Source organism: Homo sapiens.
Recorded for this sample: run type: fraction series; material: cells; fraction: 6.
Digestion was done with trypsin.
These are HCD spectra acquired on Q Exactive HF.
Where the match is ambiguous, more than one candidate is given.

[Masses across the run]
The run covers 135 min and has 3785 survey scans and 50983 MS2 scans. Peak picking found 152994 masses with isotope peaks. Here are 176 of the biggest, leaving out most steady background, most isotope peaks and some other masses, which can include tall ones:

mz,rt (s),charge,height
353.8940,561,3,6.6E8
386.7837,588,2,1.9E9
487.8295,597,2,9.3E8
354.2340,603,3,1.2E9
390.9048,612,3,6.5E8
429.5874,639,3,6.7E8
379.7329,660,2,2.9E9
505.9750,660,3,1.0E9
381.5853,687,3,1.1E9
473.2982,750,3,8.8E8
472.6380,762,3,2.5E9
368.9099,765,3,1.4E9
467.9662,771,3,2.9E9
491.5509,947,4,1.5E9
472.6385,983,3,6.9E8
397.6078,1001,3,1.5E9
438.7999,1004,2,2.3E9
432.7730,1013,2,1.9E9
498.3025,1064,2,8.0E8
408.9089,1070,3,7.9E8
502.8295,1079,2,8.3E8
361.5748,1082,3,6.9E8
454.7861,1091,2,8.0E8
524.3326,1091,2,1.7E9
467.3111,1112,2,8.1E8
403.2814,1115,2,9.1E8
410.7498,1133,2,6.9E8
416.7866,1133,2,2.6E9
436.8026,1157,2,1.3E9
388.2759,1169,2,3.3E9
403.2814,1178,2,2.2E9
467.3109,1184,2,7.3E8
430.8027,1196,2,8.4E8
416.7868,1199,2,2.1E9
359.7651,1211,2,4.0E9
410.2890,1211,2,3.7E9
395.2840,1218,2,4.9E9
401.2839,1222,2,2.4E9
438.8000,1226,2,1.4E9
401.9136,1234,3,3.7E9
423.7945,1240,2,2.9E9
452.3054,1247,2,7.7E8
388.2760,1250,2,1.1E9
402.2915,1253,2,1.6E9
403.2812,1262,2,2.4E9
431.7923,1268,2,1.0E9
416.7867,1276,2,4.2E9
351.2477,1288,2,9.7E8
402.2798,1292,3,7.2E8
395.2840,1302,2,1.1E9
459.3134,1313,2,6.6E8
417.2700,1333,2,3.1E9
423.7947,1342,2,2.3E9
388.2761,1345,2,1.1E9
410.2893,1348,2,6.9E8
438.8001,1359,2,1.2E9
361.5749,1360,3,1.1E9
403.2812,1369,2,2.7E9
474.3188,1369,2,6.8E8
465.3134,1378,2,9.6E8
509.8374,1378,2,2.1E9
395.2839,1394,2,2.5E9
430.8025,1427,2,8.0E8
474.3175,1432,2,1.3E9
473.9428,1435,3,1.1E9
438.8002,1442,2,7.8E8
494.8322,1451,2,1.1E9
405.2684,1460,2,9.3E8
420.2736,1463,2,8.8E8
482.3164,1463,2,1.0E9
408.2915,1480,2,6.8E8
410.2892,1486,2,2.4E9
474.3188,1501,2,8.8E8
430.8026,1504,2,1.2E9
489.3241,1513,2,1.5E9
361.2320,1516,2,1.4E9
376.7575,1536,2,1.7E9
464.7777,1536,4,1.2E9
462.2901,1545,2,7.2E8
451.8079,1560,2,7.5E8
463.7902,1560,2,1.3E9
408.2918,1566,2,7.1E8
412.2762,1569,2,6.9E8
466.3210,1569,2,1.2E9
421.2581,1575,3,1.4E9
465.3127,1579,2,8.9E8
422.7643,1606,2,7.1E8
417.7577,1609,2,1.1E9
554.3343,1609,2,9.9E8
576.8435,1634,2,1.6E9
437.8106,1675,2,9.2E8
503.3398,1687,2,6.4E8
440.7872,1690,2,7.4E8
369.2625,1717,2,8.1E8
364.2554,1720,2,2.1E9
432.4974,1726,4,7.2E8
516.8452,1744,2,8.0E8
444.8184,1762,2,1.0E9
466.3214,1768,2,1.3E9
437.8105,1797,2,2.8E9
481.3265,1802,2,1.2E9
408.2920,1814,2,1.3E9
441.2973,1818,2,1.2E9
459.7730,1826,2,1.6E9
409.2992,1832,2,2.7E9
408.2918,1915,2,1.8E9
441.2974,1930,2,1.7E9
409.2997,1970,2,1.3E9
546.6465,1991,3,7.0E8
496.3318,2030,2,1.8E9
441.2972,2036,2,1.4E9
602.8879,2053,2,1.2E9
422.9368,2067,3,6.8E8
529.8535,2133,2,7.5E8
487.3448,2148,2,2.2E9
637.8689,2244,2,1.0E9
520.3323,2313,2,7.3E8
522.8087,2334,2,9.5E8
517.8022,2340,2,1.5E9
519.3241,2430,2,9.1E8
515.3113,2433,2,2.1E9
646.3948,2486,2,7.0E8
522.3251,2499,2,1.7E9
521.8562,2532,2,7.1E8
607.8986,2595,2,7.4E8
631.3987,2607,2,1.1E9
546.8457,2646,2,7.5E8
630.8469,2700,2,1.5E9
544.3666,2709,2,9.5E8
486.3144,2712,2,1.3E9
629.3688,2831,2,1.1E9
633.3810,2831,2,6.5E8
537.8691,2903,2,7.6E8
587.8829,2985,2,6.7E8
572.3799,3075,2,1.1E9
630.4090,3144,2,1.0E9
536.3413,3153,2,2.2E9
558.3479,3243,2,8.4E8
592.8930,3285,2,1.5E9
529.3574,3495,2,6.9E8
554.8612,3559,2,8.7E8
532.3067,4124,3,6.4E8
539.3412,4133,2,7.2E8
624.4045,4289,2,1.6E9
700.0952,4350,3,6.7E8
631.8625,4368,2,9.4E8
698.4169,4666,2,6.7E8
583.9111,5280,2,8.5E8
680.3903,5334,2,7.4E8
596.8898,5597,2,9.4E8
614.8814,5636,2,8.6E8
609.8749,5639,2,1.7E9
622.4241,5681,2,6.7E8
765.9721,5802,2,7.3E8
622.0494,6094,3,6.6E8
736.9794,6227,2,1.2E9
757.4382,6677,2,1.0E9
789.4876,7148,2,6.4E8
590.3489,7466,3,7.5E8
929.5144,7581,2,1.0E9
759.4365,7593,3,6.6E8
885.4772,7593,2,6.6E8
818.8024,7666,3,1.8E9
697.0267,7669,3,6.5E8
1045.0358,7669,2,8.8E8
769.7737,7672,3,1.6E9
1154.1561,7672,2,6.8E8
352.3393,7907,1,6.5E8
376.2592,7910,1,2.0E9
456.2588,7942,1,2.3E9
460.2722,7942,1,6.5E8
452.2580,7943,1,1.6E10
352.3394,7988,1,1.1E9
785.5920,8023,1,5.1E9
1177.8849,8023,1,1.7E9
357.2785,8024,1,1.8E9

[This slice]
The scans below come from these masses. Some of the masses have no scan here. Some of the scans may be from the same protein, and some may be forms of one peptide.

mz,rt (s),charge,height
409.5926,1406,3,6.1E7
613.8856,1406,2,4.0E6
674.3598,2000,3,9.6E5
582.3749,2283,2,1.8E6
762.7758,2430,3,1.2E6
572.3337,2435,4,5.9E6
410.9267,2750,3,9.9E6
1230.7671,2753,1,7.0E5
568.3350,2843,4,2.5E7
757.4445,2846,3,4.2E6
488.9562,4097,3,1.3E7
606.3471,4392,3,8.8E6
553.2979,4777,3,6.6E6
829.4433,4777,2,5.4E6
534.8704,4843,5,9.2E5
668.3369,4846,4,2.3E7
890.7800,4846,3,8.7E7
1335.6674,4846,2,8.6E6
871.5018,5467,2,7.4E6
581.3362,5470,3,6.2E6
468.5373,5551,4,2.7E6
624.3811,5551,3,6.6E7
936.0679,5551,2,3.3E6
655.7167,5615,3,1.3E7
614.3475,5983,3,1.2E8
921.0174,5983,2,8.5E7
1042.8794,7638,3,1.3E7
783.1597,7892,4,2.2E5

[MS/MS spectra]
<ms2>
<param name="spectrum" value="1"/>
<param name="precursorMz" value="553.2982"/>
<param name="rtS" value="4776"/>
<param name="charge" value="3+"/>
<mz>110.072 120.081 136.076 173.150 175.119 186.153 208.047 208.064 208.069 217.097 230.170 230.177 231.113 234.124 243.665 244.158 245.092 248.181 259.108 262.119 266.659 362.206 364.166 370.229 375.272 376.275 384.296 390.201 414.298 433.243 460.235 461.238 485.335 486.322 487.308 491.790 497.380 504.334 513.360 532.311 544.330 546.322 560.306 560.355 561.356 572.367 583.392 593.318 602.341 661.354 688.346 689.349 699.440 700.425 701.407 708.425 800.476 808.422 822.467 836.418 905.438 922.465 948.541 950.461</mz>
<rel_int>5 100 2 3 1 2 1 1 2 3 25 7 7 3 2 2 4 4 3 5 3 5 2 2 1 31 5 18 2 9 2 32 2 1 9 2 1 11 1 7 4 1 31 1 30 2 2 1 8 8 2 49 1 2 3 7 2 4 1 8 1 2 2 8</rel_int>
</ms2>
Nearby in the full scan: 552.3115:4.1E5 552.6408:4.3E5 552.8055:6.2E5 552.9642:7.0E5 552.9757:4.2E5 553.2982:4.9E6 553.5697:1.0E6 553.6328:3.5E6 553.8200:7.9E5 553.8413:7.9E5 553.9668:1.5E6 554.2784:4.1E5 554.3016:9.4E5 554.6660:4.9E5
Sequence: (tmt)-C(cam)AVEFNFGQK(tmt), 0.99
Peak identities: 120.08 (immonium F) | 230.17 (tag ion) | 234.12 (FN-CO internal) | 244.16 (y_2-NH3^2) | 262.12 (FN internal) | 362.21 (a_1) | 376.28 (y_1) | 390.20 (b_1) | 433.24 (a_2) | 461.24 (b_2) | 486.32 (y_2-H2O) | 487.31 (y_2-NH3) | 504.33 (y_2) | 532.31 (a_3) | 544.33 (y_3-NH3) | 560.31 (b_3) | 561.36 (y_3) | 661.35 (a_4) | 689.35 (b_4) | 708.43 (y_4) | 808.42 (a_5) | 822.47 (y_5) | 836.42 (b_5) | 922.47 (a_6) | 950.46 (b_6)

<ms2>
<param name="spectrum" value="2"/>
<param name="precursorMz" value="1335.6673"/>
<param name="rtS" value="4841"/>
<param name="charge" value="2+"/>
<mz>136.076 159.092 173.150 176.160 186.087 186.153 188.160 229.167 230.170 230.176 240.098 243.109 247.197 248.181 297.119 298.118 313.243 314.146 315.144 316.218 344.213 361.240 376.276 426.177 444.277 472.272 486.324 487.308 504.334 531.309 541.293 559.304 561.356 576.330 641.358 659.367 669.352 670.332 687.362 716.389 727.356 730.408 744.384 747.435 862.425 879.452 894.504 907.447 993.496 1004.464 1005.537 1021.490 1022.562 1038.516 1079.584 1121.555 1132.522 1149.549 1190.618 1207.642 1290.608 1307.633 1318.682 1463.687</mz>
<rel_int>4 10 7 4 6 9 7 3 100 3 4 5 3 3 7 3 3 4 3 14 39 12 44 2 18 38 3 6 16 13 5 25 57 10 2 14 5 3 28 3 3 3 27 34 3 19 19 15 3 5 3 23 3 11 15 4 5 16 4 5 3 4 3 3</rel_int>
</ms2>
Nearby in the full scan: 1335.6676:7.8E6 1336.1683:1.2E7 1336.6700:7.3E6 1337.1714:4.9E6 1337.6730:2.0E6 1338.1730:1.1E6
Sequence: (tmt)-NQSQGYNQWQQGQFWGQK(tmt), 0.99
Peak identities: 136.08 (immonium Y) | 159.09 (immonium W) | 186.09 (QG internal) | 230.17 (tag ion) | 243.11 (NQ internal) | 314.15 (QQG internal) | 315.14 (QW internal) | 316.22 (a_1) | 344.21 (b_1) | 376.28 (y_1) | 444.28 (a_2) | 472.27 (b_2) | 486.32 (y_2-H2O) | 487.31 (y_2-NH3) | 504.33 (y_2) | 531.31 (a_3) | 541.29 (b_3-H2O) | 559.30 (b_3) | 561.36 (y_3) | 659.37 (a_4) | 669.35 (b_4-H2O) | 670.33 (b_4-NH3) | 687.36 (b_4) | 716.39 (a_5) | 727.36 (b_5-NH3) | 730.41 (y_4-NH3) | 744.38 (b_5) | 747.44 (y_4) | 879.45 (a_6) | 894.50 (y_5) | 907.45 (b_6) | 993.50 (a_7) | 1004.46 (b_7-NH3) | 1005.54 (y_6-NH3) | 1021.49 (b_7) | 1022.56 (y_6) | 1079.58 (y_7) | 1121.56 (a_8) | 1132.52 (b_8-NH3) | 1149.55 (b_8) | 1190.62 (y_8-NH3) | 1207.64 (y_8) | 1318.68 (y_9-NH3) | 1463.69 (b_10)

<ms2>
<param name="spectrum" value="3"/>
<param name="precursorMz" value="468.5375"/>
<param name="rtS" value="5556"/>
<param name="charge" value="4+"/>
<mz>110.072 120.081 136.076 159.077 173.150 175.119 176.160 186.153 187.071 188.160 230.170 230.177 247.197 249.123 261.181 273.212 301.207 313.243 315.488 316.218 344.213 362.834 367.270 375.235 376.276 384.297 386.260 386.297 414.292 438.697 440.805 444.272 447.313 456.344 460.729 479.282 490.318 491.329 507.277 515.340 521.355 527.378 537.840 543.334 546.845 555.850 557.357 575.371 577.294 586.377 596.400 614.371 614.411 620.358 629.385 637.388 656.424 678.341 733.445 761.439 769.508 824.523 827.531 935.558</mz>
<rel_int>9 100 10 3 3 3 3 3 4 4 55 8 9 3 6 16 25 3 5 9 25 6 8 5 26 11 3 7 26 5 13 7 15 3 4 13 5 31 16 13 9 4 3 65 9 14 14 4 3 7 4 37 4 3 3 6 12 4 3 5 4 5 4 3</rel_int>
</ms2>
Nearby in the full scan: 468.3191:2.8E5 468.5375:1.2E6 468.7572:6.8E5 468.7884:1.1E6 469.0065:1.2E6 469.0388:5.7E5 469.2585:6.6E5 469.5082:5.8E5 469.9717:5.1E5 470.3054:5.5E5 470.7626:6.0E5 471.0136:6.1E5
Sequence: (tmt)-ALEAFETFK(tmt)K(tmt), 0.99
Peak identities: 120.08 (immonium F) | 230.17 (tag ion) | 249.12 (TF internal) | 273.21 (a_1) | 301.21 (b_1) | 367.27 (y_2^2) | 376.28 (y_1) | 386.30 (a_2) | 414.29 (b_2) | 440.81 (y_3^2) | 491.33 (y_4^2) | 515.34 (a_3) | 543.33 (b_3) | 546.85 (y_5-H2O^2) | 555.85 (y_5^2) | 586.38 (a_4) | 614.37 (b_4) | 629.39 (y_6^2) | 733.45 (a_5) | 761.44 (b_5)

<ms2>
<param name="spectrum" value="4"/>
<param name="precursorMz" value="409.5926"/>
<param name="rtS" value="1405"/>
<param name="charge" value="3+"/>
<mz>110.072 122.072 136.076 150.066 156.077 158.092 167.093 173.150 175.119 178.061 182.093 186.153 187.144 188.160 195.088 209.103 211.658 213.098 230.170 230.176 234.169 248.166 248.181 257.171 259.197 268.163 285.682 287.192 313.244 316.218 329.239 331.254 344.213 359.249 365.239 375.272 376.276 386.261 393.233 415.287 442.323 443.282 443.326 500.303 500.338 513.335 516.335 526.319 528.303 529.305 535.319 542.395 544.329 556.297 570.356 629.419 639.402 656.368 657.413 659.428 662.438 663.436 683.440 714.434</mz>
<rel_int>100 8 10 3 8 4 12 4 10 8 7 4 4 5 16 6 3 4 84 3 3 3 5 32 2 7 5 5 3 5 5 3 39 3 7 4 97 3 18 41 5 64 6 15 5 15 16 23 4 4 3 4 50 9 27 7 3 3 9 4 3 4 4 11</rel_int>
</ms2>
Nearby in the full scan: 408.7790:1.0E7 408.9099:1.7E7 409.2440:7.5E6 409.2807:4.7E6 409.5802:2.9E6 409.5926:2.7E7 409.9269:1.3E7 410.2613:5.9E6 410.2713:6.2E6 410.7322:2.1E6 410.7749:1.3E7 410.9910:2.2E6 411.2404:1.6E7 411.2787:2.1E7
Sequence: (tmt)-GGVTLGHK(tmt), 0.99
Peak identities: 110.07 (immonium H) | 167.09 (GH-CO internal) | 195.09 (GH internal) | 230.17 (tag ion) | 257.17 (y_2^2) | 259.20 (a_1) | 285.68 (y_3^2) | 287.19 (b_1) | 316.22 (a_2) | 344.21 (b_2) | 359.25 (y_1-NH3) | 376.28 (y_1) | 415.29 (a_3) | 443.28 (b_3) | 513.34 (y_2) | 516.34 (a_4) | 526.32 (b_4-H2O) | 544.33 (b_4) | 570.36 (y_3) | 629.42 (a_5) | 639.40 (b_5-H2O) | 657.41 (b_5) | 683.44 (y_4) | 714.43 (b_6)

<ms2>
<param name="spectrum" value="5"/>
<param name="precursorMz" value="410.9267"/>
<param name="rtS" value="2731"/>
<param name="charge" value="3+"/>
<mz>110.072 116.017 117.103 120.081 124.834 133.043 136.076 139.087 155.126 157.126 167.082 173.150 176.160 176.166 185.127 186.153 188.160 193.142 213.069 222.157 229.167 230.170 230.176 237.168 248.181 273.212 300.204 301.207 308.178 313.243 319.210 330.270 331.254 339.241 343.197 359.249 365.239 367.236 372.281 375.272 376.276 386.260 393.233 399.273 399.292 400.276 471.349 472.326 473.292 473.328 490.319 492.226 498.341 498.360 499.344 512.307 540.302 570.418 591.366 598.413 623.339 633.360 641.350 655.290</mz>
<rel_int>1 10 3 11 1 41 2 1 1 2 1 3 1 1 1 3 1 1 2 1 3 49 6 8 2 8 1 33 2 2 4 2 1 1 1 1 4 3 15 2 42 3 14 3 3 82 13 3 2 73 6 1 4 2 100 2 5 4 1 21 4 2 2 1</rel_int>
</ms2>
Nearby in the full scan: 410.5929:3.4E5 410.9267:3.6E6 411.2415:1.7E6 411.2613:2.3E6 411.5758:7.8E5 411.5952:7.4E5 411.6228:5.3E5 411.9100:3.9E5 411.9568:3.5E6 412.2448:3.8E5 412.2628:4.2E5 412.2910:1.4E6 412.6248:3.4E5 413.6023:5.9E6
Sequence: (tmt)-AVVVC(cam)PK(tmt), 0.99
Peak identities: 133.04 (immonium C(cam)) | 230.17 (tag ion) | 237.17 (y_2^2) | 273.21 (a_1) | 301.21 (b_1) | 359.25 (y_1-NH3) | 372.28 (a_2) | 376.28 (y_1) | 400.28 (b_2) | 471.35 (a_3) | 473.33 (y_2) | 499.34 (b_3) | 570.42 (a_4) | 598.41 (b_4) | 633.36 (y_3)

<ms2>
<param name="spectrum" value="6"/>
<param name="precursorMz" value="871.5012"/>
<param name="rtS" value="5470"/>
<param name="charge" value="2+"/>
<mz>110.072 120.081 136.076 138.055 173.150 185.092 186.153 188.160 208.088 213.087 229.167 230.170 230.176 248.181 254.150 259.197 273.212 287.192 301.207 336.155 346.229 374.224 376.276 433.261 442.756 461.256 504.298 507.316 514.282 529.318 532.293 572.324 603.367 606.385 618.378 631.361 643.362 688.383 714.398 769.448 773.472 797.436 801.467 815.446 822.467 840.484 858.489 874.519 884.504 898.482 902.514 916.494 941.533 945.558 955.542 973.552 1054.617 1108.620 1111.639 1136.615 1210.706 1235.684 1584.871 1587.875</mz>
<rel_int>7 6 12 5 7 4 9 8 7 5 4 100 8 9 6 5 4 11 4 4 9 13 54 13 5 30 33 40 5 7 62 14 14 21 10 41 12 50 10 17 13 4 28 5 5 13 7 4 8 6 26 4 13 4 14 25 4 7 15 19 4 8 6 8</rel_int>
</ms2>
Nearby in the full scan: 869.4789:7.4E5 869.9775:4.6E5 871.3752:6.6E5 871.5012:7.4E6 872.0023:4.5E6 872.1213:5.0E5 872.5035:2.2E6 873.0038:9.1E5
Sequence: (tmt)-GSSAVGLTAYVMK(tmt), 0.99
Peak identities: 136.08 (immonium Y) | 230.17 (tag ion) | 259.20 (a_1) | 287.19 (b_1) | 336.16 (TAY internal) | 346.23 (a_2) | 374.22 (b_2) | 376.28 (y_1) | 433.26 (a_3) | 461.26 (b_3) | 504.30 (a_4) | 507.32 (y_2) | 514.28 (b_4-H2O) | 532.29 (b_4) | 603.37 (a_5) | 606.39 (y_3) | 631.36 (b_5) | 688.38 (b_6) | 769.45 (y_4) | 773.47 (a_7) | 801.47 (b_7) | 840.48 (y_5) | 874.52 (a_8) | 884.50 (b_8-H2O) | 902.51 (b_8) | 941.53 (y_6) | 945.56 (a_9) | 955.54 (b_9-H2O) | 973.55 (b_9) | 1054.62 (y_7) | 1108.62 (a_10) | 1111.64 (y_8) | 1136.62 (b_10) | 1210.71 (y_9) | 1235.68 (b_11)

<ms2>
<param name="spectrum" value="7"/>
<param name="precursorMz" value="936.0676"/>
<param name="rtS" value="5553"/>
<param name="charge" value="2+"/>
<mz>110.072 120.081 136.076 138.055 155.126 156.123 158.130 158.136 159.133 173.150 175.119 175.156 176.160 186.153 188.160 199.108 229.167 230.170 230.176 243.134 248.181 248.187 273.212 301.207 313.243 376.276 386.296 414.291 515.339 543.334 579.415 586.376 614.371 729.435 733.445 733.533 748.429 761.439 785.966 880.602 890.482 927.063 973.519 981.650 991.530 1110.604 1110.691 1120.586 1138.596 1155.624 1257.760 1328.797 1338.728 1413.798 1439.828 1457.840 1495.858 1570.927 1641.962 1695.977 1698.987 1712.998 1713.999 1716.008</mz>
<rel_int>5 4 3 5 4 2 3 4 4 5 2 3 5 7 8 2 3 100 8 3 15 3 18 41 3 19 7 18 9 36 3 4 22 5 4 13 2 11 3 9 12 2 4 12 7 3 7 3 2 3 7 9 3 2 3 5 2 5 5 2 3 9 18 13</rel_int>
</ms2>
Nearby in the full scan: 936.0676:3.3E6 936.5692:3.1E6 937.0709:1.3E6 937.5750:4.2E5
Same neutral mass as scan 3, at another charge and at about the same time. The peaks in common include scan 3's b_1, b_2, b_3, b_4, b_5 and y_1.
Sequence: (tmt)-ALEAFETFK(tmt)K(tmt), 0.99
Peak identities: 120.08 (immonium F) | 230.17 (tag ion) | 243.13 (LE internal) | 273.21 (a_1) | 301.21 (b_1) | 376.28 (y_1) | 386.30 (a_2) | 414.29 (b_2) | 515.34 (a_3) | 543.33 (b_3) | 586.38 (a_4) | 614.37 (b_4) | 733.45 (a_5) | 733.53 (y_2) | 748.43 (b_9^2) | 761.44 (b_5) | 785.97 (y_9^2) | 880.60 (y_3) | 890.48 (b_6) | 927.06 (p-H2O^2) | 973.52 (b_7-H2O) | 981.65 (y_4) | 991.53 (b_7) | 1110.60 (a_8) | 1110.69 (y_5) | 1120.59 (b_8-H2O) | 1138.60 (b_8) | 1257.76 (y_6) | 1328.80 (y_7) | 1439.83 (y_8-H2O) | 1457.84 (y_8) | 1495.86 (b_9) | 1570.93 (y_9)

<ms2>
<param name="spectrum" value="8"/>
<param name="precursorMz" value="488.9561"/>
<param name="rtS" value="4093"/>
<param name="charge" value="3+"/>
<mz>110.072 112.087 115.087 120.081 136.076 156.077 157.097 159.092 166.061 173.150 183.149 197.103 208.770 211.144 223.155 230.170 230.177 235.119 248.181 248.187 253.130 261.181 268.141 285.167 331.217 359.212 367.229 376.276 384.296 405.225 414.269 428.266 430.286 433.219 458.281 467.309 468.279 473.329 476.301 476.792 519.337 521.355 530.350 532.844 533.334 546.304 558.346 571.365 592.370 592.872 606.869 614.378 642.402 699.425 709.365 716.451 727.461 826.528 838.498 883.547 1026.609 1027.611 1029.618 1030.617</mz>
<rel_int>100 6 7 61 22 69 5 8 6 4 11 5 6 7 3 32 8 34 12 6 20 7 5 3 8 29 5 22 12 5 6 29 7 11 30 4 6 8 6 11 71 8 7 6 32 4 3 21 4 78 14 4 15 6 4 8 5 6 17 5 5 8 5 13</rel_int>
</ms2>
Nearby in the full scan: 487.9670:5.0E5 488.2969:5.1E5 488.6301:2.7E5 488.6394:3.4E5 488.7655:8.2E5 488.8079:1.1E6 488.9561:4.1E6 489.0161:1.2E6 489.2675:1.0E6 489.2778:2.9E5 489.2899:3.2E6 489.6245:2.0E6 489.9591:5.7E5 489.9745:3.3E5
Sequence: (tmt)-EVLAGRPLFPH, 0.99
Peak identities: 110.07 (immonium H) | 112.09 (immonium R-NH3) | 120.08 (immonium F) | 156.08 (y_1) | 183.15 (PL-CO internal) | 211.14 (PL internal) | 230.17 (tag ion) | 235.12 (y_2-H2O) | 253.13 (y_2) | 285.17 (AGR internal) | 331.22 (a_1) | 359.21 (b_1) | 428.27 (b_6^2) | 430.29 (a_2) | 458.28 (b_2) | 468.28 (b_7-NH3^2) | 476.79 (b_7^2) | 533.33 (b_8^2) | 571.37 (b_3) | 606.87 (b_9^2) | 642.40 (b_4) | 699.43 (b_5) | 838.50 (b_6-NH3)

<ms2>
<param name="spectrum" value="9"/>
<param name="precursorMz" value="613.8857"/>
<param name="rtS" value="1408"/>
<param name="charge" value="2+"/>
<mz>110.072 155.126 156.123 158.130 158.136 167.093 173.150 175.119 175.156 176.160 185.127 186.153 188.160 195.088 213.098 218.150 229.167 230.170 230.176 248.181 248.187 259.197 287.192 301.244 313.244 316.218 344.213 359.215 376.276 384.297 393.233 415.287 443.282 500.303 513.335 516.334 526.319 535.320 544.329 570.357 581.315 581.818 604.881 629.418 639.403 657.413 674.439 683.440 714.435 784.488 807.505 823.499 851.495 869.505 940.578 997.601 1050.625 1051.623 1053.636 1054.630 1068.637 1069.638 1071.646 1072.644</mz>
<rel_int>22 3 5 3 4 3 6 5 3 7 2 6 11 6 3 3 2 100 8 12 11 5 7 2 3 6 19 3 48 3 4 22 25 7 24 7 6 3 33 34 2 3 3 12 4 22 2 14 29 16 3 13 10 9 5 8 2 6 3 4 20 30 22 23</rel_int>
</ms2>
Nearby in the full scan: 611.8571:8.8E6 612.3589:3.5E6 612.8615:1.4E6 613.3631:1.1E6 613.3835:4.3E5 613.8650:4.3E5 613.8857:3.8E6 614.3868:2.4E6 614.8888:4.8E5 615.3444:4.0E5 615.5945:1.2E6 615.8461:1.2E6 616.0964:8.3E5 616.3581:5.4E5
Same neutral mass as scan 4, in a different charge state and at about the same time. Shared peaks include that scan's b_3, b_4, b_5, b_6, y_1, y_2, y_3 and y_4.
Sequence: (tmt)-GGVTLGHK(tmt), 0.99
Peak identities: 110.07 (immonium H) | 167.09 (GH-CO internal) | 195.09 (GH internal) | 230.17 (tag ion) | 259.20 (a_1) | 287.19 (b_1) | 316.22 (a_2) | 344.21 (b_2) | 376.28 (y_1) | 415.29 (a_3) | 443.28 (b_3) | 513.34 (y_2) | 516.33 (a_4) | 526.32 (b_4-H2O) | 544.33 (b_4) | 570.36 (y_3) | 604.88 (p-H2O^2) | 629.42 (a_5) | 639.40 (b_5-H2O) | 657.41 (b_5) | 683.44 (y_4) | 714.44 (b_6) | 784.49 (y_5) | 823.50 (a_7) | 851.50 (b_7) | 940.58 (y_7)

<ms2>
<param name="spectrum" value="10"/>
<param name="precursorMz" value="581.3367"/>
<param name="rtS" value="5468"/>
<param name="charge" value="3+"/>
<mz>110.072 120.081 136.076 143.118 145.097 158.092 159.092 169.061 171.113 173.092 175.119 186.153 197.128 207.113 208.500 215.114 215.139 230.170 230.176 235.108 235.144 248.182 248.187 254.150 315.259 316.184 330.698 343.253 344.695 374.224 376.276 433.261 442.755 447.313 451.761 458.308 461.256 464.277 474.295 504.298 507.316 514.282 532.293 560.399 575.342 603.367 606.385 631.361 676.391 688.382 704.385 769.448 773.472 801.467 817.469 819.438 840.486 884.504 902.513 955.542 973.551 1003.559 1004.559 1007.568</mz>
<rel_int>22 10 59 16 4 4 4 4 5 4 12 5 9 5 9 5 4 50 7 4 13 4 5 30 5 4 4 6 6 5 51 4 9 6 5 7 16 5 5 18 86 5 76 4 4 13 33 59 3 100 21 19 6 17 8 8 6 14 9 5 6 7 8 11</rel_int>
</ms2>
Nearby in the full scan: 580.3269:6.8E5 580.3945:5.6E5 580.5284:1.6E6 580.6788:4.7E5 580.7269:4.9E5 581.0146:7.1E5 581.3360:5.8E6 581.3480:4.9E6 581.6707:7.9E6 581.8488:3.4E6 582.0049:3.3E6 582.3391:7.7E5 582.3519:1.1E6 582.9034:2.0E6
Same neutral mass as scan 6, in a different charge state and at about the same time. Shared peaks include scan 6's b_7, b_8, b_9, y_1, y_2, y_3, y_4 and y_5.
Sequence: (tmt)-GSSAVGLTAYVMK(tmt), 0.99
Peak identities: 136.08 (immonium Y) | 143.12 (AV-CO internal) | 145.10 (TA-CO internal) | 171.11 (AV internal) | 173.09 (TA internal) | 197.13 (LT-H2O internal) | 207.11 (AY-CO internal) | 215.14 (LT internal) | 230.17 (tag ion) | 235.11 (AY internal) | 374.22 (b_2) | 376.28 (y_1) | 433.26 (a_3) | 461.26 (b_3) | 504.30 (a_4) | 507.32 (y_2) | 514.28 (b_4-H2O) | 532.29 (b_4) | 603.37 (a_5) | 606.39 (y_3) | 631.36 (b_5) | 688.38 (b_6) | 769.45 (y_4) | 773.47 (a_7) | 801.47 (b_7) | 840.49 (y_5) | 884.50 (b_8-H2O) | 902.51 (b_8) | 955.54 (b_9-H2O) | 973.55 (b_9)
Another precursor seems to contribute: (tmt)-LMTEILGR [z=2] - 175.12 (y_1) | 458.31 (y_4) | 474.30 (b_2) | 575.34 (b_3) | 704.39 (b_4) | 817.47 (b_5) | 819.44 (y_7)

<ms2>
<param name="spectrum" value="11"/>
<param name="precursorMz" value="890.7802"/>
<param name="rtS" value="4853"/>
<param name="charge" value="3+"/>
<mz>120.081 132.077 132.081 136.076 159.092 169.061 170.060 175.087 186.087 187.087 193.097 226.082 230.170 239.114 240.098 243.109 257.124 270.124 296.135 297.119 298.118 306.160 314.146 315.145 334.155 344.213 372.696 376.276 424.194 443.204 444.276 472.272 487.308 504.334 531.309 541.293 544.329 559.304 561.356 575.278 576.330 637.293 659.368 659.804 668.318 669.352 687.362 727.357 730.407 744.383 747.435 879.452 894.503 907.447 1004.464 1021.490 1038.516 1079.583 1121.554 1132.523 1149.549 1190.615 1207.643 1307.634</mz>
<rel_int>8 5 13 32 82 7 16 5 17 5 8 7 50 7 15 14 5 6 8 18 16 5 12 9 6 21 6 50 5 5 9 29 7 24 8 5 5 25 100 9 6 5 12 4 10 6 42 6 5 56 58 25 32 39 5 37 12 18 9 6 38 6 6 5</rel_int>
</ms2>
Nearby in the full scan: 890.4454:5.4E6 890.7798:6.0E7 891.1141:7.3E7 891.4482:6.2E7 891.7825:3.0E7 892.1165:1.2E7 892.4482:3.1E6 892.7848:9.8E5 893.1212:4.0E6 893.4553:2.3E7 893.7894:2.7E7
The same neutral mass as scan 2, in a different charge state and at about the same time. The peaks in common include that scan's b_8, y_1, y_2, y_3, y_4, y_5, y_7 and y_8.
Sequence: (tmt)-NQSQGYNQWQQGQFWGQK(tmt), 0.99
Peak identities: 120.08 (immonium F) | 136.08 (immonium Y) | 159.09 (immonium W) | 186.09 (QG internal) | 230.17 (tag ion) | 243.11 (NQ internal) | 257.12 (QQ internal) | 306.16 (FW-CO internal) | 314.15 (QQG internal) | 315.15 (QW internal) | 334.16 (FW internal) | 344.21 (b_1) | 376.28 (y_1) | 443.20 (QWQ internal) | 444.28 (a_2) | 472.27 (b_2) | 487.31 (y_2-NH3) | 504.33 (y_2) | 531.31 (a_3) | 541.29 (b_3-H2O) | 544.33 (y_3-NH3) | 559.30 (b_3) | 561.36 (y_3) | 659.37 (a_4) | 669.35 (b_4-H2O) | 687.36 (b_4) | 727.36 (b_5-NH3) | 730.41 (y_4-NH3) | 744.38 (b_5) | 747.44 (y_4) | 879.45 (a_6) | 894.50 (y_5) | 907.45 (b_6) | 1004.46 (b_7-NH3) | 1021.49 (b_7) | 1079.58 (y_7) | 1121.55 (a_8) | 1132.52 (b_8-NH3) | 1149.55 (b_8) | 1190.62 (y_8-NH3) | 1207.64 (y_8)

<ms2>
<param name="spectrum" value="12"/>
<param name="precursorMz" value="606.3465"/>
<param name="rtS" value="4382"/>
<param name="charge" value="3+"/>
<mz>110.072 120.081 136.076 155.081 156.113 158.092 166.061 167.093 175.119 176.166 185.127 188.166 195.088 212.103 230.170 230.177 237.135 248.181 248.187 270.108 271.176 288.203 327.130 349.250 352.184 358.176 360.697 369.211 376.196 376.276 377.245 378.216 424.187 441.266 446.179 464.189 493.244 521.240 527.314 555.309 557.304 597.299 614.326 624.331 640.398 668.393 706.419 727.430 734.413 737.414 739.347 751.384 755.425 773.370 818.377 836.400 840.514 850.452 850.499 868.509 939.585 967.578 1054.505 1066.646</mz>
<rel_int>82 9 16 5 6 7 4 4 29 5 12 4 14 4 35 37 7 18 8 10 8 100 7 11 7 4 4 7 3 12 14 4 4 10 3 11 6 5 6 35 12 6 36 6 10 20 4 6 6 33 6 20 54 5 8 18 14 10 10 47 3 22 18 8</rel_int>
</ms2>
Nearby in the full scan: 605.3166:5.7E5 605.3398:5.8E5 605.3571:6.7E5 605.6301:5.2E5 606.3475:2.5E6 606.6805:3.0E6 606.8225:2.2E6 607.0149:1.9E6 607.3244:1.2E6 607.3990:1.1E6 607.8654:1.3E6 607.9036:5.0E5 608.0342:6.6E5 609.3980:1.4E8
Sequence: (tmt)-PNNLSLVVHGPGDLR, 0.99
Peak identities: 110.07 (immonium H) | 155.08 (GP internal) | 158.09 (y_1-NH3) | 167.09 (HG-CO internal) | 175.12 (y_1) | 195.09 (HG internal) | 212.10 (GPG internal) | 230.17 (tag ion) | 237.14 (VH internal) | 270.11 (PGD internal) | 271.18 (y_2-NH3) | 288.20 (y_2) | 327.13 (GPGD internal) | 376.20 (y_7^2) | 441.27 (b_2) | 527.31 (a_3) | 555.31 (b_3) | 557.30 (y_5) | 597.30 (y_6-NH3) | 614.33 (y_6) | 640.40 (a_4) | 668.39 (b_4) | 727.43 (a_5) | 737.41 (b_5-H2O) | 751.38 (y_7) | 755.43 (b_5) | 840.51 (a_6) | 850.45 (y_8) | 850.50 (b_6-H2O) | 868.51 (b_6) | 939.59 (a_7) | 967.58 (b_7) | 1066.65 (b_8)

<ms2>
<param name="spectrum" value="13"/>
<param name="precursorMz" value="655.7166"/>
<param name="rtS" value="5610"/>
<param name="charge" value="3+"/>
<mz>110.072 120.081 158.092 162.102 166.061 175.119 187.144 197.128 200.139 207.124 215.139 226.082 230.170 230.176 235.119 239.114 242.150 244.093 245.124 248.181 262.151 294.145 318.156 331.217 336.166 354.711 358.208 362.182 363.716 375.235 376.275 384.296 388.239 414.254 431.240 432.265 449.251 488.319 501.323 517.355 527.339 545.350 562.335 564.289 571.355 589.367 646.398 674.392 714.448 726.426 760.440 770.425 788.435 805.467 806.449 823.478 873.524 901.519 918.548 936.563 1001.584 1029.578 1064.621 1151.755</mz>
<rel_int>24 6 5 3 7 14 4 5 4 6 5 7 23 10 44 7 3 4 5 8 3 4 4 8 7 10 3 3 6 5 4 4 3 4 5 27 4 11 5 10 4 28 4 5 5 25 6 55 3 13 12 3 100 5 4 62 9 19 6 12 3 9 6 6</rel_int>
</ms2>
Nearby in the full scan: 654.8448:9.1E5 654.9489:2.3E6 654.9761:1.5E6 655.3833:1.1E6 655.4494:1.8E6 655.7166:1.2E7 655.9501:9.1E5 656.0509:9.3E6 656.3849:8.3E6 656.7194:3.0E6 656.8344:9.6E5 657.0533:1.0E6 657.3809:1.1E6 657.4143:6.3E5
Sequence: (tmt)-TTIENIQLPHTLLSR, 0.99
Peak identities: 110.07 (immonium H) | 158.09 (y_1-NH3) | 175.12 (y_1) | 187.14 (TI-CO internal) | 197.13 (TI-H2O internal) | 207.12 (PH-CO internal) | 215.14 (TI internal) | 226.08 (EN-H2O internal) | 230.17 (tag ion) | 235.12 (PH internal) | 239.11 (HT internal) | 242.15 (IQ internal) | 244.09 (EN internal) | 245.12 (y_2-NH3) | 262.15 (y_2) | 318.16 (PHT-H2O internal) | 331.22 (b_1) | 336.17 (PHT internal) | 354.71 (y_6-H2O^2) | 358.21 (y_3-NH3) | 363.72 (y_6^2) | 375.24 (y_3) | 414.25 (b_2-H2O) | 432.27 (b_2) | 449.25 (LPHT internal) | 488.32 (y_4) | 517.36 (a_3) | 527.34 (b_3-H2O) | 545.35 (b_3) | 562.34 (PHTLL internal) | 571.36 (y_5-H2O) | 589.37 (y_5) | 646.40 (a_4) | 674.39 (b_4) | 726.43 (y_6) | 760.44 (a_5) | 770.43 (b_5-H2O) | 788.44 (b_5) | 805.47 (y_7-H2O) | 806.45 (y_7-NH3) | 823.48 (y_7) | 873.52 (a_6) | 901.52 (b_6) | 918.55 (y_8-H2O) | 936.56 (y_8) | 1001.58 (a_7) | 1029.58 (b_7) | 1064.62 (y_9)

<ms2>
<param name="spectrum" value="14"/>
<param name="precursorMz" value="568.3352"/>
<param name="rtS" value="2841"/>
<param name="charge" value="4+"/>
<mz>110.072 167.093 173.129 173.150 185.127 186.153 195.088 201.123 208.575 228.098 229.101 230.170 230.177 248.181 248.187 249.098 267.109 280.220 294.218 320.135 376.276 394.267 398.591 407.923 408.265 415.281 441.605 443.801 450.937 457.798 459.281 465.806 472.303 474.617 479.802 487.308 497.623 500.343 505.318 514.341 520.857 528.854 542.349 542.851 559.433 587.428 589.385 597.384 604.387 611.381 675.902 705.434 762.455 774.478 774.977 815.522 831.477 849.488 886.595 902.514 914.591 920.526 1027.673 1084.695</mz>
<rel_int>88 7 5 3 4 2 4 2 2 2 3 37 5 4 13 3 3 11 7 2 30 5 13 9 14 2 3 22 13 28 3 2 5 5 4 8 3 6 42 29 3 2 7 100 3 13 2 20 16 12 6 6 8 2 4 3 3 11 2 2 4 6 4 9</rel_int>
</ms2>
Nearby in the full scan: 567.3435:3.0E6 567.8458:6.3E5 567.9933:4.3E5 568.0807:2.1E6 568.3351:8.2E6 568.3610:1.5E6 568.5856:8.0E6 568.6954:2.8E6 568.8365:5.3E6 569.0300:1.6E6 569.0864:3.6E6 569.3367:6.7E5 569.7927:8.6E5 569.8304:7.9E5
Sequence: (tmt)-K(tmt)PMVLGHEASGTVEK(tmt), 0.99
Peak identities: 110.07 (immonium H) | 167.09 (GH-CO internal) | 173.13 (TV-CO internal) | 195.09 (GH internal) | 201.12 (TV internal) | 229.10 (PM internal) | 230.17 (tag ion) | 249.10 (HE-H2O internal) | 267.11 (HE internal) | 294.22 (b_1^2) | 376.28 (y_1) | 407.92 (b_7^3) | 408.27 (b_3^2) | 450.94 (b_8^3) | 457.80 (b_4^2) | 474.62 (b_9^3) | 487.31 (y_2-H2O) | 505.32 (y_2) | 514.34 (b_5^2) | 542.85 (b_6^2) | 559.43 (a_1) | 587.43 (b_1) | 604.39 (y_3) | 611.38 (b_7^2) | 675.90 (b_8^2) | 705.43 (y_4) | 762.46 (y_5) | 815.52 (b_3) | 831.48 (y_6-H2O) | 849.49 (y_6) | 886.60 (a_4) | 902.51 (y_7-H2O) | 914.59 (b_4) | 920.53 (y_7) | 1027.67 (b_5) | 1084.70 (b_6)

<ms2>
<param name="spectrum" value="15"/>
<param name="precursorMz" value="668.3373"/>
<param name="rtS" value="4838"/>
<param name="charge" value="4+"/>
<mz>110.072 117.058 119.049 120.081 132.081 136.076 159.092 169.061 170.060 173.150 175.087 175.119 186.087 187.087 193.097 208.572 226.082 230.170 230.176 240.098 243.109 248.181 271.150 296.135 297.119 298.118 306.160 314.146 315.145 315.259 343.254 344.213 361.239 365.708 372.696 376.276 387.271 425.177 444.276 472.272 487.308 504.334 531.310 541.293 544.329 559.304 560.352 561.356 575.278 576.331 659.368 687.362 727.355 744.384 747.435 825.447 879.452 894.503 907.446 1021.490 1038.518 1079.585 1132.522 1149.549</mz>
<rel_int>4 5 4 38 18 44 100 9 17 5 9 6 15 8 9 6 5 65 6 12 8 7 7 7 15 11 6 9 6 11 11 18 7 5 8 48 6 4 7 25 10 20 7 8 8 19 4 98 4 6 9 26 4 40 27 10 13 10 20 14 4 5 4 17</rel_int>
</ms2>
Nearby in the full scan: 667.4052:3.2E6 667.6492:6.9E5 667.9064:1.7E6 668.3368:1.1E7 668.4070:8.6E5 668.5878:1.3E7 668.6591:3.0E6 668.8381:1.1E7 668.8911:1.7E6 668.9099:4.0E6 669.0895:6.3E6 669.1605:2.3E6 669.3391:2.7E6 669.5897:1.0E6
The same neutral mass as scan 2, at another charge and at about the same time. Shared peaks include that scan's b_7, b_8, y_1, y_2, y_3, y_4, y_5 and y_7.
Sequence: (tmt)-NQSQGYNQWQQGQFWGQK(tmt), 0.99
Peak identities: 120.08 (immonium F) | 136.08 (immonium Y) | 159.09 (immonium W) | 186.09 (QG internal) | 230.17 (tag ion) | 243.11 (NQ internal) | 314.15 (QQG internal) | 315.15 (QW internal) | 344.21 (b_1) | 365.71 (y_4-NH3^2) | 376.28 (y_1) | 444.28 (a_2) | 472.27 (b_2) | 487.31 (y_2-NH3) | 504.33 (y_2) | 531.31 (a_3) | 541.29 (b_3-H2O) | 544.33 (y_3-NH3) | 559.30 (b_3) | 561.36 (y_3) | 659.37 (a_4) | 687.36 (b_4) | 727.36 (b_5-NH3) | 744.38 (b_5) | 747.44 (y_4) | 879.45 (a_6) | 894.50 (y_5) | 907.45 (b_6) | 1021.49 (b_7) | 1079.59 (y_7) | 1132.52 (b_8-NH3) | 1149.55 (b_8)

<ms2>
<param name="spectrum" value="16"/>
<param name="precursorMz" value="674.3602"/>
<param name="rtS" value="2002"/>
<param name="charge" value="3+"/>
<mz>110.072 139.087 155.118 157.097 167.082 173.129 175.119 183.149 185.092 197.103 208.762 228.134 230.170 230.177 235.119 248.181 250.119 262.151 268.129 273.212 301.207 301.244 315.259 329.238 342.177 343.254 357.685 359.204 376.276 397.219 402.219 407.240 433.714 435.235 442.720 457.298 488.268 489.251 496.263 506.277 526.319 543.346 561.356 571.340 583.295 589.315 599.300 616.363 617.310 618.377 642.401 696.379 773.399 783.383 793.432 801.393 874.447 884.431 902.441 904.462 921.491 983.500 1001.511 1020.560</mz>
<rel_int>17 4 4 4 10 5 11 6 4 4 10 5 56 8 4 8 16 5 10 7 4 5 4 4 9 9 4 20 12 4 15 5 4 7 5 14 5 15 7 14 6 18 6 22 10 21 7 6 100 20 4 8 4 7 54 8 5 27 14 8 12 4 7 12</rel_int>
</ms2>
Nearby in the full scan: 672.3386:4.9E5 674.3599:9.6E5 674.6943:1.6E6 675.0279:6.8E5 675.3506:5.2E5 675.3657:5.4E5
Sequence: (tmt)-GDSQPSTVVQPLSHPSR, 0.99
Peak identities: 110.07 (immonium H) | 157.10 (PS-CO internal) | 167.08 (PS-H2O internal) | 175.12 (y_1) | 185.09 (PS internal) | 228.13 (VQ internal) | 230.17 (tag ion) | 235.12 (HP internal) | 262.15 (y_2) | 342.18 (y_3-NH3) | 359.20 (y_3) | 397.22 (y_7^2) | 402.22 (b_2) | 435.24 (PLSH internal) | 489.25 (b_3) | 496.26 (y_4) | 583.30 (y_5) | 589.32 (a_4) | 599.30 (b_4-H2O) | 617.31 (b_4) | 696.38 (y_6) | 773.40 (a_6) | 783.38 (b_6-H2O) | 793.43 (y_7) | 801.39 (b_6) | 874.45 (a_7) | 884.43 (b_7-H2O) | 902.44 (b_7) | 904.46 (y_8-NH3) | 921.49 (y_8) | 983.50 (b_8-H2O) | 1001.51 (b_8) | 1020.56 (y_9)

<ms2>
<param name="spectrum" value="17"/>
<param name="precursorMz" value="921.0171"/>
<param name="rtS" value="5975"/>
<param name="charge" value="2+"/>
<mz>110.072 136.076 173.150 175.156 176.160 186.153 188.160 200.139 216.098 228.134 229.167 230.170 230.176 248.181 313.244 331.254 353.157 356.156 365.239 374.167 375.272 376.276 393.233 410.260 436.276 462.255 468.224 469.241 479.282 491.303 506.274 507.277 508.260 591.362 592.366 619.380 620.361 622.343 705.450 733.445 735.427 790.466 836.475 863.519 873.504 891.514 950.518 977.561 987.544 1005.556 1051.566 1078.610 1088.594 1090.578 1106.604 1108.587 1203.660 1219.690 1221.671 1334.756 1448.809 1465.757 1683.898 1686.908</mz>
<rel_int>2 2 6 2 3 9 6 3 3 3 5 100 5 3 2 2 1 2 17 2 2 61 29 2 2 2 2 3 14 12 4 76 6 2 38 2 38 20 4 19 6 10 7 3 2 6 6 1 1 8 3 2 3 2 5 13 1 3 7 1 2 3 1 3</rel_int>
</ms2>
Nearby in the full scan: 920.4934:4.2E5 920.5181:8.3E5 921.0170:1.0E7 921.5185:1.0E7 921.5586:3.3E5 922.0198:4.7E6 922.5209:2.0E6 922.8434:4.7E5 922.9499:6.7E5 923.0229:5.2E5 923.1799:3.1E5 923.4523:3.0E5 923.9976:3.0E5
Sequence: (tmt)-YNILGTNTIMDK(tmt), 0.99
Peak identities: 136.08 (immonium Y) | 200.14 (NI-CO internal) | 216.10 (TN internal) | 228.13 (NI internal) | 230.17 (tag ion) | 365.24 (a_1) | 374.17 (GTNT internal) | 376.28 (y_1) | 393.23 (b_1) | 479.28 (a_2) | 491.30 (y_2) | 507.28 (b_2) | 592.37 (a_3) | 620.36 (b_3) | 622.34 (y_3) | 705.45 (a_4) | 733.45 (b_4) | 735.43 (y_4) | 790.47 (b_5) | 836.48 (y_5) | 863.52 (a_6) | 873.50 (b_6-H2O) | 891.51 (b_6) | 950.52 (y_6) | 977.56 (a_7) | 987.54 (b_7-H2O) | 1005.56 (b_7) | 1051.57 (y_7) | 1078.61 (a_8) | 1088.59 (b_8-H2O) | 1090.58 (y_8-H2O) | 1106.60 (b_8) | 1108.59 (y_8) | 1203.66 (y_9-H2O) | 1219.69 (b_9) | 1221.67 (y_9) | 1334.76 (y_10) | 1448.81 (y_11) | 1465.76 (b_11)

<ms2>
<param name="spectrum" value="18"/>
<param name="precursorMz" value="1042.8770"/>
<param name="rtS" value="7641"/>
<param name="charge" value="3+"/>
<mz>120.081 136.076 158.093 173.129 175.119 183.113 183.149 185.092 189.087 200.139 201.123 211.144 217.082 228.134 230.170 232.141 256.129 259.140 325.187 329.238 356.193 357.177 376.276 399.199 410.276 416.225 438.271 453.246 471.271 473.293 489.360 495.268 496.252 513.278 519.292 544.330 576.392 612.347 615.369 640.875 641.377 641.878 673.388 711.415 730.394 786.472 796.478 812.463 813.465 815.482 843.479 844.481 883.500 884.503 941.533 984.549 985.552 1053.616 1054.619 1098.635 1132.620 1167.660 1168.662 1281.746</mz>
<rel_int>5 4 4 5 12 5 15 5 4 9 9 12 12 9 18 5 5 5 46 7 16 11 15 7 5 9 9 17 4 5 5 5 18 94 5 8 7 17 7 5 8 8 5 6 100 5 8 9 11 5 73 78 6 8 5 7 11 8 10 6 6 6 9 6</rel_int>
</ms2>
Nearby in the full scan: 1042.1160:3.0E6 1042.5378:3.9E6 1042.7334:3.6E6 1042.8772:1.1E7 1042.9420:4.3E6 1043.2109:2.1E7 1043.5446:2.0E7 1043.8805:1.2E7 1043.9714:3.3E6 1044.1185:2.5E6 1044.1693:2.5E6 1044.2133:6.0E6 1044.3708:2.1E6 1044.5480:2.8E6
Sequence: (tmt)-IGWSLTTSGMLLGEEEFSYGYSLK(tmt), 0.90
Peak identities: 120.08 (immonium F) | 136.08 (immonium Y) | 230.17 (tag ion) | 376.28 (y_1) | 471.27 (y_6-H2O^2) | 489.36 (y_2) | 576.39 (y_3) | 673.39 (b_4) | 786.47 (b_5) | 796.48 (y_5) | 941.53 (y_6-H2O) | 1132.62 (b_9)
Another precursor seems to contribute: (tmt)-VGSAADIPINISETDLSLLTATVVPPSGR [z=3] - 175.12 (y_1) | 232.14 (y_2) | 416.23 (y_4) | 473.29 (b_3) | 513.28 (y_5) | 544.33 (b_4) | 612.35 (y_6) | 615.37 (b_5) | 711.42 (y_7) | 730.39 (b_6) | 812.46 (y_8) | 843.48 (b_7) | 883.50 (y_9) | 984.55 (y_10) | 1053.62 (b_9) | 1167.66 (b_10)

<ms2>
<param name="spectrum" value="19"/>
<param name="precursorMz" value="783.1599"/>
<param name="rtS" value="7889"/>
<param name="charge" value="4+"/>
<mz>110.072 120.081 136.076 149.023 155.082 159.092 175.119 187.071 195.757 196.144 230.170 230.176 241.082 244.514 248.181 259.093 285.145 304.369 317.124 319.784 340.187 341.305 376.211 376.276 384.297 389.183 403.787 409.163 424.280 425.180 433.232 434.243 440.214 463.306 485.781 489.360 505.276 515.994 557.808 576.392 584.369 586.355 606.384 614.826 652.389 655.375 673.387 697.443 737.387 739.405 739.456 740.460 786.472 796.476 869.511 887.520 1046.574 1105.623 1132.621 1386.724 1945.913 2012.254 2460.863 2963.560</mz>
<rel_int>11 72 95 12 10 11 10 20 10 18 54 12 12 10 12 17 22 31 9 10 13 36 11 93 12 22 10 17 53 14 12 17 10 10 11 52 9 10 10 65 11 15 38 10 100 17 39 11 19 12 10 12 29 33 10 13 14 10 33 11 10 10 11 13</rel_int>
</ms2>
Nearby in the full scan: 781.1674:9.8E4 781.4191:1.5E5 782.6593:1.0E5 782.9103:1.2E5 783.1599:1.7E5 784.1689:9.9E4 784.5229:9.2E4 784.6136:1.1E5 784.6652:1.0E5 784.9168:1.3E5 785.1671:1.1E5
Sequence: (tmt)-IGWSLTTSGMLLGEEEFSYGYSLK(tmt) as its M+3 isotope, 0.90
Peak identities: 120.08 (immonium F) | 136.08 (immonium Y) | 159.09 (immonium W) | 187.07 (GE internal) | 230.17 (tag ion) | 241.08 (EE-H2O internal) | 259.09 (EE internal) | 376.28 (y_1) | 389.18 (SGML internal) | 489.36 (y_2) | 576.39 (y_3) | 586.36 (b_3) | 655.38 (b_4-H2O) | 673.39 (b_4) | 739.46 (y_4) | 740.46 (y_4+i) | 786.47 (b_5) | 796.48 (y_5) | 869.51 (b_6-H2O) | 887.52 (b_6) | 1046.57 (y_7) | 1132.62 (b_9)

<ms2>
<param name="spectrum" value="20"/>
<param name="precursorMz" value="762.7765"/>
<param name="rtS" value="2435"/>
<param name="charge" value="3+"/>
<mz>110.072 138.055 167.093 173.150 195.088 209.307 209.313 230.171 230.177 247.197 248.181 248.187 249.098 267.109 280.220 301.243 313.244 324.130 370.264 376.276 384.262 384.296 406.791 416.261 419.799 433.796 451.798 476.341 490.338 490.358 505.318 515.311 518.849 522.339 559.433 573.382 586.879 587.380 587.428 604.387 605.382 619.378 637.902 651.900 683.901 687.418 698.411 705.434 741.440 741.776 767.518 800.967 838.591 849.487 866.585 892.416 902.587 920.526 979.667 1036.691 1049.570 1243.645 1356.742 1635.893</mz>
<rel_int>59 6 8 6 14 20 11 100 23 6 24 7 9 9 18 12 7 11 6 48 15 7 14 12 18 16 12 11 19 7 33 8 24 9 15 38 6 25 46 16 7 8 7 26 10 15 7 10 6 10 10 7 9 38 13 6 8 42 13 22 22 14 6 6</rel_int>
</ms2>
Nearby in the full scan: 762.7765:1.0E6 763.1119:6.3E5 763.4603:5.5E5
Compared with scan 14, the neutral mass is about 16.00 Da heavier. Shared peaks include that scan's b_1, y_1, y_2, y_3, y_4, y_6 and y_7. Moved by the same mass, divided by the ion's charge: that scan's b_3^2 to 416.26, b_5^2 to 522.34, b_7^2 to 619.38, b_8^2 to 683.90.
Sequence: (tmt)-K(tmt)PM(ox)VLGHEASGTVEK(tmt), 0.99
Peak identities: 110.07 (immonium H) | 230.17 (tag ion) | 324.13 (GHE internal) | 376.28 (y_1) | 416.26 (b_3^2) | 505.32 (y_2) | 522.34 (b_5^2) | 559.43 (a_1) | 587.43 (b_1) | 604.39 (y_3) | 619.38 (b_7^2) | 683.90 (b_8^2) | 687.42 (y_4-H2O) | 705.43 (y_4) | 741.44 (p-CH4SO^3) | 741.78 (p-CH4SO^3+i) | 767.52 (b_3-CH4SO) | 849.49 (y_6) | 866.59 (b_4-CH4SO) | 920.53 (y_7) | 979.67 (b_5-CH4SO) | 1036.69 (b_6-CH4SO) | 1049.57 (y_8) | 1243.65 (y_10) | 1356.74 (y_11) | 1635.89 (y_14-CH4SO)

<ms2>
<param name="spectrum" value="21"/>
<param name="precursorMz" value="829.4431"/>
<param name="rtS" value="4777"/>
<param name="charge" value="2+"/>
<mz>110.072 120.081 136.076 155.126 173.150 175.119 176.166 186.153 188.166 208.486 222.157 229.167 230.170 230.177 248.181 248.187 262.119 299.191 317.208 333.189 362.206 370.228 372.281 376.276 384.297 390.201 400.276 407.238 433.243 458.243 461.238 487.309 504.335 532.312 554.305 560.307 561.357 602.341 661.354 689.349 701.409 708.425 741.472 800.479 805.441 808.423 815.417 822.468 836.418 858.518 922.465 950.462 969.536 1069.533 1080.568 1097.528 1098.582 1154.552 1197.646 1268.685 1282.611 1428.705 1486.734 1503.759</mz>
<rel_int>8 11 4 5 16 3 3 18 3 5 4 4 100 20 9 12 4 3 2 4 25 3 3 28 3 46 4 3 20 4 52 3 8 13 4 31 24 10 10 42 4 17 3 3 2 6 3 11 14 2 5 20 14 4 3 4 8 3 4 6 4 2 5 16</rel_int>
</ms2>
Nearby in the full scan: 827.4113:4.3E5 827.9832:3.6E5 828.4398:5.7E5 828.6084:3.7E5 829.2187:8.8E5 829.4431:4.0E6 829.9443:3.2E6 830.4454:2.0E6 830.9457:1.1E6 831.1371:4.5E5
Same neutral mass as scan 1, at another charge and at about the same time. Shared peaks include that scan's b_4, b_5, b_6, y_1, y_2, y_3, y_4 and y_5.
Sequence: (tmt)-C(cam)AVEFNFGQK(tmt), 0.99
Peak identities: 120.08 (immonium F) | 230.17 (tag ion) | 262.12 (FN internal) | 362.21 (a_1) | 376.28 (y_1) | 390.20 (b_1) | 433.24 (a_2) | 461.24 (b_2) | 487.31 (y_2-NH3) | 504.34 (y_2) | 532.31 (a_3) | 560.31 (b_3) | 561.36 (y_3) | 661.35 (a_4) | 689.35 (b_4) | 708.43 (y_4) | 805.44 (y_5-NH3) | 808.42 (a_5) | 822.47 (y_5) | 836.42 (b_5) | 922.47 (a_6) | 950.46 (b_6) | 969.54 (y_6) | 1069.53 (a_7) | 1080.57 (y_7-H2O) | 1097.53 (b_7) | 1098.58 (y_7) | 1154.55 (b_8) | 1197.65 (y_8) | 1268.69 (y_9) | 1282.61 (b_9)

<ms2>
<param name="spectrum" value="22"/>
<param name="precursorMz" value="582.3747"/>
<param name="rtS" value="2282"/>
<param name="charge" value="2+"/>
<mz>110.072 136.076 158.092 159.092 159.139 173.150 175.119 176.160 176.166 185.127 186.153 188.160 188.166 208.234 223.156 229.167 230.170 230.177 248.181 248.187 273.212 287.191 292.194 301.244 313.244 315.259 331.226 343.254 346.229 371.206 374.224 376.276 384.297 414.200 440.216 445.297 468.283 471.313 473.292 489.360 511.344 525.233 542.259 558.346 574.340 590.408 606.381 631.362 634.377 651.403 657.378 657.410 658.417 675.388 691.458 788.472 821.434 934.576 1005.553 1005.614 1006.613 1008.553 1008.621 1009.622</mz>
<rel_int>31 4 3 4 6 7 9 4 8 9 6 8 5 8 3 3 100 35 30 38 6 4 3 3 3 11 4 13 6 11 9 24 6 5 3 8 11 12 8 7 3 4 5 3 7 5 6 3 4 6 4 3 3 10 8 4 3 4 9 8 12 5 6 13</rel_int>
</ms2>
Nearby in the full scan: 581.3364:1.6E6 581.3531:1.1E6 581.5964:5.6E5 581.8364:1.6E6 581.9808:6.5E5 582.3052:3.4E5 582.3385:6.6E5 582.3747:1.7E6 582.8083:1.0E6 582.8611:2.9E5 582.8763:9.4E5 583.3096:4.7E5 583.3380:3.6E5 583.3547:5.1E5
Sequence: (tmt)-GSVTTLK(tmt), 0.99
Peak identities: 230.17 (tag ion) | 287.19 (b_1) | 346.23 (y_4^2) | 374.22 (b_2) | 376.28 (y_1) | 445.30 (a_3) | 473.29 (b_3) | 489.36 (y_2) | 574.34 (b_4) | 590.41 (y_3) | 657.38 (b_5-H2O) | 675.39 (b_5) | 691.46 (y_4) | 788.47 (b_6)

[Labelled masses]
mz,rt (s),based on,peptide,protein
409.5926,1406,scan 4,(tmt)-GGVTLGHK(tmt),SORD
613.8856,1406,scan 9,(tmt)-GGVTLGHK(tmt),SORD
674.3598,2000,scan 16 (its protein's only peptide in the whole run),(tmt)-GDSQPSTVVQPLSHPSR,ANXA13 (rests on one peptide)
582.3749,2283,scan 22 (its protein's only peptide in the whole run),(tmt)-GSVTTLK(tmt),LRRC27 (or a close relative) (rests on one peptide)
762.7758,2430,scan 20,(tmt)-K(tmt)PM(ox)VLGHEASGTVEK(tmt),SORD
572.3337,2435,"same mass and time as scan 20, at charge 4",(tmt)-K(tmt)PM(ox)VLGHEASGTVEK(tmt),SORD
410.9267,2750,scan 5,(tmt)-AVVVC(cam)PK(tmt),HNRNPU
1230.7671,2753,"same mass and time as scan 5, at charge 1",(tmt)-AVVVC(cam)PK(tmt),HNRNPU
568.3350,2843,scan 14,(tmt)-K(tmt)PMVLGHEASGTVEK(tmt),SORD
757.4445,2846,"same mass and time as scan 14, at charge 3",(tmt)-K(tmt)PMVLGHEASGTVEK(tmt),SORD
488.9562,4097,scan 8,(tmt)-EVLAGRPLFPH,HNRNPU
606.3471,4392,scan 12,(tmt)-PNNLSLVVHGPGDLR,SORD
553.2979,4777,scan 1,(tmt)-C(cam)AVEFNFGQK(tmt),HNRNPU
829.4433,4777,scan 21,(tmt)-C(cam)AVEFNFGQK(tmt),HNRNPU
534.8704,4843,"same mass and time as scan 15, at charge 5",(tmt)-NQSQGYNQWQQGQFWGQK(tmt),HNRNPU
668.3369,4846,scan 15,(tmt)-NQSQGYNQWQQGQFWGQK(tmt),HNRNPU
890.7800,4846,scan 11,(tmt)-NQSQGYNQWQQGQFWGQK(tmt),HNRNPU
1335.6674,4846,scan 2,(tmt)-NQSQGYNQWQQGQFWGQK(tmt),HNRNPU
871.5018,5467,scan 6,(tmt)-GSSAVGLTAYVMK(tmt),MCM4
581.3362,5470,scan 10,(tmt)-GSSAVGLTAYVMK(tmt),MCM4
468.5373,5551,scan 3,(tmt)-ALEAFETFK(tmt)K(tmt),SORD
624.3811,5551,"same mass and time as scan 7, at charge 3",(tmt)-ALEAFETFK(tmt)K(tmt),SORD
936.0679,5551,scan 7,(tmt)-ALEAFETFK(tmt)K(tmt),SORD
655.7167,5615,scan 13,(tmt)-TTIENIQLPHTLLSR,MCM4
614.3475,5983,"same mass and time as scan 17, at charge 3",(tmt)-YNILGTNTIMDK(tmt),HNRNPU
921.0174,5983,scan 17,(tmt)-YNILGTNTIMDK(tmt),HNRNPU
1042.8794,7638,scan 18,(tmt)-IGWSLTTSGMLLGEEEFSYGYSLK(tmt),HNRNPU
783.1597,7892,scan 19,(tmt)-IGWSLTTSGMLLGEEEFSYGYSLK(tmt) as its M+3 isotope,HNRNPU

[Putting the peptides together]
- Scans 1, 2, 5, 8, 11, 15, 17, 18, 19 and 21: 6 peptides of Heterogeneous nuclear ribonucleoprotein U (HNRNPU, Q00839). These scans cover residues 361-384, 437-447, 453-462, 525-536, 603-609 and 797-814 of its 825 residues.
- Scans 3, 4, 7, 9, 12, 14 and 20: 4 peptides of Sorbitol dehydrogenase (SORD, Q00796). These scans cover residues 7-21, 64-78, 168-175 and 331-340 of its 357 residues.
- Scans 6, 10 and 13: 2 peptides of DNA replication licensing factor MCM4 (MCM4, P33991). These scans cover residues 537-549 and 629-643 of its 863 residues.